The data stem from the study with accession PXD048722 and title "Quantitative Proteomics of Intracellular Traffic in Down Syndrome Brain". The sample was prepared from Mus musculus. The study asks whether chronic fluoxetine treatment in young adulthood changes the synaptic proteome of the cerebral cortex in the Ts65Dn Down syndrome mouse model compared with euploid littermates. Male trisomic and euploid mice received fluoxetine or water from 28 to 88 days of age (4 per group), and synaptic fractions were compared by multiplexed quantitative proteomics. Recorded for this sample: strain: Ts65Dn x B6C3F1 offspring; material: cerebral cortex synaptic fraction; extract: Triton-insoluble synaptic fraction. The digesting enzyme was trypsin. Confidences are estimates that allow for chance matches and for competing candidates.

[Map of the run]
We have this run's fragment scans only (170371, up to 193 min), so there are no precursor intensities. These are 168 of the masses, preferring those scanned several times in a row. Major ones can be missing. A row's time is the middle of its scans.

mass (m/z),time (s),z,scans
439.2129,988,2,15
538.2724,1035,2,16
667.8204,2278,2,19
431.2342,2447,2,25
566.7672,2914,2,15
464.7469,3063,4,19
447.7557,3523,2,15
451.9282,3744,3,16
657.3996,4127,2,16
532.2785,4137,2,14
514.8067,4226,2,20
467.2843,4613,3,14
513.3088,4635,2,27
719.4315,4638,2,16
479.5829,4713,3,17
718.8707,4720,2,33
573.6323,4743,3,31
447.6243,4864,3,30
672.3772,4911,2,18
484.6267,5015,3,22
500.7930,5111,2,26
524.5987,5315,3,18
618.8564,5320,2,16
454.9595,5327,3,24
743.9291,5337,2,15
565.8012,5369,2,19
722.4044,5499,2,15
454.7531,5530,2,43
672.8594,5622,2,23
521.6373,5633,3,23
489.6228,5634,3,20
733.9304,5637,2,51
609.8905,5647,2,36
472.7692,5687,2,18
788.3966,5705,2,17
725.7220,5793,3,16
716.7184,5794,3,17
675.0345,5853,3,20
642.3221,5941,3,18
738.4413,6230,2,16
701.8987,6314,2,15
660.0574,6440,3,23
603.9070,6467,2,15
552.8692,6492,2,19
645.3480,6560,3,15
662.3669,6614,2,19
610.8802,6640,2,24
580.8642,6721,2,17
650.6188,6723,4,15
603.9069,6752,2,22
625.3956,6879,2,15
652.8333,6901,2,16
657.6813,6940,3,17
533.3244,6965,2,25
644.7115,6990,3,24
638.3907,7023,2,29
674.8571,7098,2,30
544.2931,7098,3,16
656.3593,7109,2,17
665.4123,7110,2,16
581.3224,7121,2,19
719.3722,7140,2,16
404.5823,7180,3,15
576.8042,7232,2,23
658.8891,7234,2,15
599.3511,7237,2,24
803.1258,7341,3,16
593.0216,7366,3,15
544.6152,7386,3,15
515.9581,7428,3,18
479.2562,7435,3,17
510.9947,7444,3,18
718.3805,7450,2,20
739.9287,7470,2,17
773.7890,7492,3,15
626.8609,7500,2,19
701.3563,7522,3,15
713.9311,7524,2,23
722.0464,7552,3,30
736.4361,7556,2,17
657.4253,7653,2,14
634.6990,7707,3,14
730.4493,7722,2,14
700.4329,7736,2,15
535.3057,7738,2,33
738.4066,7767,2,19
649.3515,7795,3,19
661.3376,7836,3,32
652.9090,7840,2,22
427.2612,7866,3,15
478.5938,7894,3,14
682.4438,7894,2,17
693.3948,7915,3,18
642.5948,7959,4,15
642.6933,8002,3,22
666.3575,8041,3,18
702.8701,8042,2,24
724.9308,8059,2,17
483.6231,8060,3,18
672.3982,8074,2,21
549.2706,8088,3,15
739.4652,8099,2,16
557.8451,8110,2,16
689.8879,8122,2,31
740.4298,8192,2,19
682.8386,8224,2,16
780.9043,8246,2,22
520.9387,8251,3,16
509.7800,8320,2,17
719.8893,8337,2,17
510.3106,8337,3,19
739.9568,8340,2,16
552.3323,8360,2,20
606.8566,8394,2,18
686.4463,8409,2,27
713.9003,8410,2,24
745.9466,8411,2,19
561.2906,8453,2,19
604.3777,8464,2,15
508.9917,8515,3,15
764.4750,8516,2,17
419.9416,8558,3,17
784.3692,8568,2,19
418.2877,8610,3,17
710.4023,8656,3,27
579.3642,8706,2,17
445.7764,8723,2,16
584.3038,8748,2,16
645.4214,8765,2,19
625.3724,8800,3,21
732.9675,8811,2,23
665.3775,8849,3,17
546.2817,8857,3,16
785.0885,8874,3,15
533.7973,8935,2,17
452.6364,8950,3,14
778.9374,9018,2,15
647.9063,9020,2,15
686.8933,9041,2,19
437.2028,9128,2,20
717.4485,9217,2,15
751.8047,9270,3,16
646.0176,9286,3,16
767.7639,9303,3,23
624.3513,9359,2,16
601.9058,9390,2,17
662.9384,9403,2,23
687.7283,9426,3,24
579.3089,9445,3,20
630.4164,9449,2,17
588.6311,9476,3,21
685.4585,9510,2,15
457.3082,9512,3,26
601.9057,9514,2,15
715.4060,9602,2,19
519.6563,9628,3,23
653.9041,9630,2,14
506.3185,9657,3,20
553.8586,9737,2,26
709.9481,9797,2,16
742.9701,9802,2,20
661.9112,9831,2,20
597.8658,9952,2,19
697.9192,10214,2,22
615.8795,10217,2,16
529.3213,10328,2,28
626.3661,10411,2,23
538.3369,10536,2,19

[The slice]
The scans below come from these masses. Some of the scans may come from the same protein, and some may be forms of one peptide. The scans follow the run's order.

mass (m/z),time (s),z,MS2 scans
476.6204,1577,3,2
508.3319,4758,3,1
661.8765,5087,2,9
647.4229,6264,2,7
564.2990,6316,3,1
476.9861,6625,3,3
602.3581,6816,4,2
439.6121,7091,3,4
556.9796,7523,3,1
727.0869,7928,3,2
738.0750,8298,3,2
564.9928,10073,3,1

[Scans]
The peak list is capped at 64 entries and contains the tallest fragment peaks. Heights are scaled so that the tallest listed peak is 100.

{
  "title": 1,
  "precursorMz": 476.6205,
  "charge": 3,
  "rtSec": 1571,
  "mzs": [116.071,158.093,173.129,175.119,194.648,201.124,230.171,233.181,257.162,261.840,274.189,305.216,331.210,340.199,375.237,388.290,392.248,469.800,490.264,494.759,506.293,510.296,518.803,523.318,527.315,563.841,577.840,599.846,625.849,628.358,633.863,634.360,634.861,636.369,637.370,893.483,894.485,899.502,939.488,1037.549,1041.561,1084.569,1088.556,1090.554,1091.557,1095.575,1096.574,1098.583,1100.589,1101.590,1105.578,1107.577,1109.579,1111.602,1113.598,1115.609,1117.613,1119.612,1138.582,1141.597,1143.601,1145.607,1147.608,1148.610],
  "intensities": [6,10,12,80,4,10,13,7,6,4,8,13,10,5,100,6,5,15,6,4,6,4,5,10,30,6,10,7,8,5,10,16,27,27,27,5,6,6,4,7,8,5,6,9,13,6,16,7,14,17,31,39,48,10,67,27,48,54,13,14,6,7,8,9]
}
Matched peaks: y1 +R 175.12; y2 +V 274.19; y3 +T 375.24; y4 +D 490.26; b1 +(+304.21)-S 392.25; b2 +N 506.29; b3^2+ +K(+304.21) 469.80; b4^2+ +D 527.32; b5^2+ +T 577.84; y1-NH3 158.09; y2-NH3 257.16; y6-NH3^2+ 510.30; intact tag 305.22
Shortlist:
  (+304.21)-SNK(+304.21)DTVR, probability 0.98

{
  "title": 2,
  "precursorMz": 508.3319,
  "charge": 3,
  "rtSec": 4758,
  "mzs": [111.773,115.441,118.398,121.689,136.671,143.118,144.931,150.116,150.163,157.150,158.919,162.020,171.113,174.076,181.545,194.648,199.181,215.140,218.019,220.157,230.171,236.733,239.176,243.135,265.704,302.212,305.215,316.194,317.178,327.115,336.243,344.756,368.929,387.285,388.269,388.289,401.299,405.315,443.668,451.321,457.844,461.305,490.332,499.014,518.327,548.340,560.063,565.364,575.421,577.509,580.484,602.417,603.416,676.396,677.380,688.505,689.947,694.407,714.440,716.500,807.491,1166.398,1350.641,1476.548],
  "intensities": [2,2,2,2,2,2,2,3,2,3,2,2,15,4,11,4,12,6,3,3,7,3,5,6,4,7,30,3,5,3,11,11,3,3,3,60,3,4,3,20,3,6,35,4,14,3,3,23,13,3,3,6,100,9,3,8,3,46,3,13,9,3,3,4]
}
Matched peaks: y1 +K(+304.21) 451.32; y2 +N 565.36; y3 +E 694.41; y4 +I 807.49; b2 +IG 171.11; b3 +K(+304.21) 603.42; b3^2+ 302.21; b4 +L 716.50; y2-NH3 548.34; y3-H2O 676.40; y3-NH3 677.38; a2 143.12; a3 575.42; a4 688.51; internal IE-CO 215.14; internal IE 243.14; internal GK(+304.21) 490.33; intact tag 305.22
Shortlist:
  IGK(+304.21)LIENK(+304.21), probability 0.99

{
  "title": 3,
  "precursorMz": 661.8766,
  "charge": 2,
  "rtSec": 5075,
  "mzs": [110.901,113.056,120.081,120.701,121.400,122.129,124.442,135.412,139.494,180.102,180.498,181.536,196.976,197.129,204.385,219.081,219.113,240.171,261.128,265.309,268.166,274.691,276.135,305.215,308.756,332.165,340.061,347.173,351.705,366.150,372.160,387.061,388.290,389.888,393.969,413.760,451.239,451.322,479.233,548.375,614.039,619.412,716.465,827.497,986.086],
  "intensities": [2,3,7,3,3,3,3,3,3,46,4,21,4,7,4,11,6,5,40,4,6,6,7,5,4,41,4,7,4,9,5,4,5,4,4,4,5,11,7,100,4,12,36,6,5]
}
Matched peaks: y1 +K(+304.21) 451.32; y2 +P 548.38; y3 +A 619.41; y4 +P 716.47; b2 +LM(+15.99) 261.13; b3 +A 332.17; b4 +F 479.23; y5-NH3 827.50; b2-CH4SO 197.13; b3-CH4SO 268.17; a4 451.24; internal M(+15.99)A 219.08; internal AF 219.11; internal FQ 276.14; internal AFQ 347.17; internal M(+15.99)AF 366.15; imm F 120.08; intact tag 305.22
Shortlist:
  LM(+15.99)AFQPAPK(+304.21), probability 0.99

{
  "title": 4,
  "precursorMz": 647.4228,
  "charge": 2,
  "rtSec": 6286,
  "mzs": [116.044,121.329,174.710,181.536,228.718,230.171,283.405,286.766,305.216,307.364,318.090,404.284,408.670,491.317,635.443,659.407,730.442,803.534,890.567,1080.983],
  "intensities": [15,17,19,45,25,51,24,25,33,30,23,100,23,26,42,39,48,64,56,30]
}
Matched peaks: y3 +ALK(+304.21) 635.44; y5 +PA 803.53; y6 +S 890.57; b1 +(+304.21)-V 404.28; b2 +S 491.32; b4 +PA 659.41; b5 +A 730.44; intact tag 305.22
Shortlist:
  (+304.21)-VSPAALK(+304.21), probability 0.95

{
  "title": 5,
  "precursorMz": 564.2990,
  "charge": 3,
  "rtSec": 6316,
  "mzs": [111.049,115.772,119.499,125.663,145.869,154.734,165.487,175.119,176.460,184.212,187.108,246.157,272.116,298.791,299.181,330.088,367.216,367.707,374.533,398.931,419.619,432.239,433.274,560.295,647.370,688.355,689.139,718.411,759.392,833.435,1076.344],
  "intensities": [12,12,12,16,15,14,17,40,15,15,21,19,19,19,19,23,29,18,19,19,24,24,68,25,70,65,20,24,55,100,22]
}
Matched peaks: y1 +R 175.12; y2 +A 246.16; y3 +W 432.24; y4 +Q 560.30; y5 +Q 688.36; y6 +A 759.39; b1 +(+304.21)-Q 433.27; b3 +VD 647.37; b4 +A 718.41; b5 +D 833.44
Shortlist:
  (+304.21)-QVDADVAQQWAR, probability 0.99

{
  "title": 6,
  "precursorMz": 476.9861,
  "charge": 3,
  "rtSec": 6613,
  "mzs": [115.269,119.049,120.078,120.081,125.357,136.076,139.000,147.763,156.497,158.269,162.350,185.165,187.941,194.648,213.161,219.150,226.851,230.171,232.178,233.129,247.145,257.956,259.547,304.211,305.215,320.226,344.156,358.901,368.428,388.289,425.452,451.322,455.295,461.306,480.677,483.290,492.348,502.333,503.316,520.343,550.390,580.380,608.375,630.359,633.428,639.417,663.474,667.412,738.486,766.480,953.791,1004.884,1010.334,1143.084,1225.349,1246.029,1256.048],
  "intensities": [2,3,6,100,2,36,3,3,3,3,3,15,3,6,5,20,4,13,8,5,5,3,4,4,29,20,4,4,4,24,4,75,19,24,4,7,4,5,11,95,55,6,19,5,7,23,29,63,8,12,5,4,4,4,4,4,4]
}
Matched peaks: y1 +K(+304.21) 451.32; y2 +V 550.39; y3 +L 663.47; b2 +SK(+304.21) 520.34; b3 +F 667.41; b4 +V 766.48; b2-H2O 502.33; b2-NH3 503.32; a2 492.35; a3 639.42; a4 738.49; internal VL-CO 185.17; internal VL 213.16; internal FV-CO 219.15; internal FV 247.15; internal K(+304.21)F 580.38; imm F 120.08; intact tag 305.22
Shortlist:
  SK(+304.21)FVLVK(+304.21), probability 0.98

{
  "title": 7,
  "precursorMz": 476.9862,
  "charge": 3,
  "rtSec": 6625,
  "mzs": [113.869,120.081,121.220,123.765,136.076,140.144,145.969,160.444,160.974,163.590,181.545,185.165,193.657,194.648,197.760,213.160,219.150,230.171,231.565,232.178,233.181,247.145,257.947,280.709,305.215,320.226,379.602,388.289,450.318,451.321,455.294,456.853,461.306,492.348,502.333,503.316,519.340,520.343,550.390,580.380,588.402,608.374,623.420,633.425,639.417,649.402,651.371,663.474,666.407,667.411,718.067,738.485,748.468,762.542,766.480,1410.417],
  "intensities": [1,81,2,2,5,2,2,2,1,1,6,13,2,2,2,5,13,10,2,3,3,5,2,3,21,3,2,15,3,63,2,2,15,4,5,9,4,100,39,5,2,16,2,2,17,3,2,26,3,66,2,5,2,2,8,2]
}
The same precursor as scan 6 and at about the same time. Recurring here: that scan's b2, b3, b4, y1, y2 and y3.
Matched peaks: y1 +K(+304.21) 451.32; y2 +V 550.39; y3 +L 663.47; y4 +V 762.54; b2 +SK(+304.21) 520.34; b3 +F 667.41; b4 +V 766.48; b2-H2O 502.33; b2-NH3 503.32; b3-H2O 649.40; b4-H2O 748.47; a2 492.35; a3 639.42; a4 738.49; internal VL-CO 185.17; internal VL 213.16; internal FV-CO 219.15; internal FV 247.15; internal K(+304.21)F 580.38; imm F 120.08; intact tag 305.22
Shortlist:
  SK(+304.21)FVLVK(+304.21), probability 0.99

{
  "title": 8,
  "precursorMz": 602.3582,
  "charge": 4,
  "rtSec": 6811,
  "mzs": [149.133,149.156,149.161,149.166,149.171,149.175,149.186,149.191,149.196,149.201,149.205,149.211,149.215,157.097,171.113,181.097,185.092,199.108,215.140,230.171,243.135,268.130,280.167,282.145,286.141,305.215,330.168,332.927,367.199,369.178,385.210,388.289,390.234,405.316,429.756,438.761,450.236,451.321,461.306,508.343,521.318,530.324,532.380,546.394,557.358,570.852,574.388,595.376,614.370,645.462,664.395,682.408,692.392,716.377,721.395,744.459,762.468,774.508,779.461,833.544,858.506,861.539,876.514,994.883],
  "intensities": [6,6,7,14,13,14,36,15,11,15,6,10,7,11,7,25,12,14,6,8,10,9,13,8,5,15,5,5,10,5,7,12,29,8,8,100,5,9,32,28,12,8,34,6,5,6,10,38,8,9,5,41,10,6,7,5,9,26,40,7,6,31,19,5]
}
Matched peaks: y1 +K(+304.21) 451.32; y2 +G 508.34; y3 +S 595.38; y4 +S 682.41; y5 +P 779.46; y5^2+ 390.23; y6 +P 876.51; y6^2+ 438.76; b2 +VK(+304.21) 532.38; b3 +L 645.46; b4 +E 774.51; b5 +S 861.54; b7^2+ +PT 530.32; y4-H2O 664.40; y6-H2O 858.51; y6-H2O^2+ 429.76; b7-H2O^2+ 521.32; b8-H2O^2+ 570.85; b9-H2O^2+ 614.37; a5 833.54; internal SP-CO 157.10; internal PT-CO 171.11; internal PT-H2O 181.10; internal SP 185.09; internal PT 199.11; internal TL 215.14; internal LE 243.14; internal SPT-H2O 268.13; internal PPS 282.15; internal SPT 286.14; internal LES 330.17; internal PPSS 369.18; internal SPTV 385.21; internal K(+304.21)L 546.39; internal K(+304.21)LES 762.47; intact tag 305.22
Shortlist:
  VK(+304.21)LESPTVSTLAPPSSGK(+304.21), probability 0.99

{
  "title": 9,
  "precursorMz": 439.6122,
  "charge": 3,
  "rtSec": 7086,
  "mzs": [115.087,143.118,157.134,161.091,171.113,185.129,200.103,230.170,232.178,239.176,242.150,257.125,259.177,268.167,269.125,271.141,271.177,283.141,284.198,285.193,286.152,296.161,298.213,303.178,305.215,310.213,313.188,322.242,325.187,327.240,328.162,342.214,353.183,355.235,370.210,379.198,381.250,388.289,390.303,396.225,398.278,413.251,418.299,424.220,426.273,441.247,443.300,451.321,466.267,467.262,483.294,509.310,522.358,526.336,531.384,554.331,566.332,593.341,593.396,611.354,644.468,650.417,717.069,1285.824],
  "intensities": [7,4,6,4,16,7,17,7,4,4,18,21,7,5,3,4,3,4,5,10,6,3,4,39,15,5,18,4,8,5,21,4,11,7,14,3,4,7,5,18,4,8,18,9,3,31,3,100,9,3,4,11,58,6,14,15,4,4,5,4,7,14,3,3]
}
Matched peaks: y1 +K(+304.21) 451.32; y2 +A 522.36; y3 +A 593.40; y4 +G 650.42; b2 +LG 171.11; b3 +A 242.15; b4 +Q 370.21; b5 +A 441.25; b6 +L 554.33; b4-NH3 353.18; b5-NH3 424.22; a2 143.12; a4 342.21; a5 413.25; a6 526.34; internal AL-CO 157.13; internal AL 185.13; internal AQ 200.10; internal GAQ 257.13; internal AQA 271.14; internal LLG 284.20; internal ALL 298.21; internal QAL 313.19; internal GAQA 328.16; internal ALLG 355.24; internal QALL 426.27; intact tag 305.22
Shortlist:
  LGAQALLGAAK(+304.21), probability 0.99

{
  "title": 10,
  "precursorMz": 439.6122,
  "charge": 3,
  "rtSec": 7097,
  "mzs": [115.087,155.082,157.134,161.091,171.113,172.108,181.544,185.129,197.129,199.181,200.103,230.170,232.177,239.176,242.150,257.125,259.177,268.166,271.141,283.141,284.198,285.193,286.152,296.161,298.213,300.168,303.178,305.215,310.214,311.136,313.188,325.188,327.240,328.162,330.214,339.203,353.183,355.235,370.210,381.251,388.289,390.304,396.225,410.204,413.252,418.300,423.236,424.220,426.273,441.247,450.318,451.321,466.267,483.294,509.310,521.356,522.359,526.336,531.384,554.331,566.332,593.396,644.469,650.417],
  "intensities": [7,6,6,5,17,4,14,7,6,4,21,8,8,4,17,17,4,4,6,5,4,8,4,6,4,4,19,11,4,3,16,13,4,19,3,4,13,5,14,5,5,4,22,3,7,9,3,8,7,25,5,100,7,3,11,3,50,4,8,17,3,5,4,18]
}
The same precursor as scan 9 and at about the same time. The peaks in common include scan 9's b3, b4, b5, b6, y1, y2, y3 and y4.
Matched peaks: y1 +K(+304.21) 451.32; y2 +A 522.36; y3 +A 593.40; y4 +G 650.42; b2 +LG 171.11; b3 +A 242.15; b4 +Q 370.21; b5 +A 441.25; b6 +L 554.33; b4-NH3 353.18; b5-H2O 423.24; b5-NH3 424.22; a5 413.25; a6 526.34; internal AL-CO 157.13; internal AQ-CO 172.11; internal AL 185.13; internal AQ 200.10; internal GAQ 257.13; internal AQA 271.14; internal LLG 284.20; internal ALL 298.21; internal QAL 313.19; internal GAQA 328.16; internal ALLG 355.24; internal QALL 426.27; intact tag 305.22
Shortlist:
  LGAQALLGAAK(+304.21), probability 0.99

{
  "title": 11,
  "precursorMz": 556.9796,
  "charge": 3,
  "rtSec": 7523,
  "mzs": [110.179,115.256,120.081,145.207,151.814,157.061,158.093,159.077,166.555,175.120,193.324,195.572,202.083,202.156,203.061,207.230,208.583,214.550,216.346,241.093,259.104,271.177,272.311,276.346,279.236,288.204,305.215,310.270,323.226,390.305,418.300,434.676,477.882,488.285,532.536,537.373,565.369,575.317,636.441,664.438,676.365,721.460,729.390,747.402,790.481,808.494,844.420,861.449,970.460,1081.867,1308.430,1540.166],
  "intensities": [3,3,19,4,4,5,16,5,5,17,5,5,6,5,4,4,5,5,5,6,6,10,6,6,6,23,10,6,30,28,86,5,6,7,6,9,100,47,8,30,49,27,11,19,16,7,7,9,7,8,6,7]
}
Matched peaks: y1 +R 175.12; y2 +L 288.20; y5 +GTE 575.32; y6 +T 676.37; y7 +A 747.40; y8 +N 861.45; b1 +(+304.21)-I 418.30; b2 +F 565.37; b3 +V 664.44; b4 +G 721.46; b5 +S 808.49; y1-NH3 158.09; y2-NH3 271.18; y7-H2O 729.39; y8-NH3 844.42; b5-H2O 790.48; a1 390.31; a2 537.37; a3 636.44; internal TG 159.08; internal SN 202.08; internal GSN-H2O 241.09; internal GSN 259.10; imm F 120.08; intact tag 305.22
Shortlist:
  (+304.21)-IFVGSNATGTELR, probability 0.99

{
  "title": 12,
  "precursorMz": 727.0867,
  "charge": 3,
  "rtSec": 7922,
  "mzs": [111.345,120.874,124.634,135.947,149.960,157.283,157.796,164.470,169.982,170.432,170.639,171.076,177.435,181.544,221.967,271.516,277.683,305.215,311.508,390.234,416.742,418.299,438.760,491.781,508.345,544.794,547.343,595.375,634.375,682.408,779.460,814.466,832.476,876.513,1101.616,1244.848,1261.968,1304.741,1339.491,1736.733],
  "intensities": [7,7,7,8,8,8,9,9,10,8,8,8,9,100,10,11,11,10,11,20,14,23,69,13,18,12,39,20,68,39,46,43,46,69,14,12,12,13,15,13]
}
Against scan 8, the neutral mass is about 227.17 Da lighter. The peaks in common include scan 8's y2, y3, y4, y5, y5^2+, y6 and y6^2+. Shifted by that mass: that scan's b3 to 418.30 (b1 here), b4 to 547.34 (b2 here), b5 to 634.38 (b3 here).
Matched peaks: y2 +GK(+304.21) 508.35; y3 +S 595.38; y4 +S 682.41; y5 +P 779.46; y5^2+ 390.23; y6 +P 876.51; y6^2+ 438.76; b1 +(+304.21)-L 418.30; b2 +E 547.34; b3 +S 634.38; b5 +PT 832.48; b5-H2O 814.47; b8-H2O 1101.62; intact tag 305.22
Shortlist:
  (+304.21)-LESPTVSTLAPPSSGK(+304.21), probability 0.99

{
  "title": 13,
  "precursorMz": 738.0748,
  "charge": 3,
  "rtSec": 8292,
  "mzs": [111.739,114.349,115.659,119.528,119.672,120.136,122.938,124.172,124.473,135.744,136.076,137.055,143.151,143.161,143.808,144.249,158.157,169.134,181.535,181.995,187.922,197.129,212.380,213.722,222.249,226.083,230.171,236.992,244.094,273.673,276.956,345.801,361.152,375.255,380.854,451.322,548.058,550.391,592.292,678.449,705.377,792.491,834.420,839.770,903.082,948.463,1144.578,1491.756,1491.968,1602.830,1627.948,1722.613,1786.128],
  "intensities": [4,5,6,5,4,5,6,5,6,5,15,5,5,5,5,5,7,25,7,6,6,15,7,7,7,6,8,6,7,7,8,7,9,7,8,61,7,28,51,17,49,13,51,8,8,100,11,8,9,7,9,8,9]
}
Matched peaks: y1 +K(+304.21) 451.32; y2 +V 550.39; y4 +GA 678.45; y5 +N 792.49; b3 +(+304.21)-DGD 592.29; b4 +L 705.38; b5 +E 834.42; b6 +N 948.46; b8 +PV 1144.58; internal PV-CO 169.13; internal PV 197.13; internal EN-H2O 226.08; internal EN 244.09; imm Y 136.08
Shortlist:
  (+304.21)-DGDLENPVLYNGAVK(+304.21), probability 0.99

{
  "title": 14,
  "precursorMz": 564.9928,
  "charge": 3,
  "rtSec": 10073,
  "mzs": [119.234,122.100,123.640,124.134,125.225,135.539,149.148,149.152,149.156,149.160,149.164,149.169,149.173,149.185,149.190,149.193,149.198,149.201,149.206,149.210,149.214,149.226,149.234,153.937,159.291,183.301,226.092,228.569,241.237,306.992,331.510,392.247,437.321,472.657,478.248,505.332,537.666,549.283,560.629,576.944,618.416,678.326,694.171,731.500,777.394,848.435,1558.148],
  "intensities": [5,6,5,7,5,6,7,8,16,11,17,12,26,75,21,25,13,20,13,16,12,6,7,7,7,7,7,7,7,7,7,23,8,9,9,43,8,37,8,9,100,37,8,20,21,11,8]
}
Matched peaks: y4 478.25; y5 +A 549.28; y6 +E 678.33; y7 +V 777.39; y8 +A 848.44; b1 +(+304.21)-S 392.25; b2 +L 505.33; b3 +L 618.42; b4 +I 731.50
Shortlist:
  (+304.21)-SLLINAVEASCIR, probability 0.99

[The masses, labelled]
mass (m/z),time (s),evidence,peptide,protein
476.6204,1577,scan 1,(+304.21)-SNK(+304.21)DTVR,Pycr2
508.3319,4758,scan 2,IGK(+304.21)LIENK(+304.21),Erp29
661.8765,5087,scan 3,LM(+15.99)AFQPAPK(+304.21),Pycr2
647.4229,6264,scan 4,(+304.21)-VSPAALK(+304.21),Pycr2
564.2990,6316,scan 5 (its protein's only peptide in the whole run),(+304.21)-QVDADVAQQWAR,Nkiras1 (rests on one peptide)
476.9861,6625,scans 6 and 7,SK(+304.21)FVLVK(+304.21),Erp29
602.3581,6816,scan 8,VK(+304.21)LESPTVSTLAPPSSGK(+304.21),Pycr2
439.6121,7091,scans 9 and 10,LGAQALLGAAK(+304.21),Pycr2 (or a close relative)
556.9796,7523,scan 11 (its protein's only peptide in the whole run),(+304.21)-IFVGSNATGTELR,Syt2 (rests on one peptide)
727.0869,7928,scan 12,(+304.21)-LESPTVSTLAPPSSGK(+304.21),Pycr2
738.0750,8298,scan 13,(+304.21)-DGDLENPVLYNGAVK(+304.21),Erp29
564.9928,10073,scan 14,(+304.21)-SLLINAVEASCIR,Pycr2 (or a close relative)

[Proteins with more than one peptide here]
- Scans 1, 3, 4, 8, 9, 10, 12 and 14: 7 peptides of Pyrroline-5-carboxylate reductase 2 (Pycr2, Q922Q4). These scans cover residues 55-61, 108-116, 205-215, 252-264, 277-283 and 290-307 of its 320 residues. 2 of the peptides could also come from a close relative.
- Scans 2, 6, 7 and 13: 3 peptides of Endoplasmic reticulum resident protein 29 (Erp29, P57759). These scans cover residues 55-61, 125-139 and 226-233 of its 262 residues.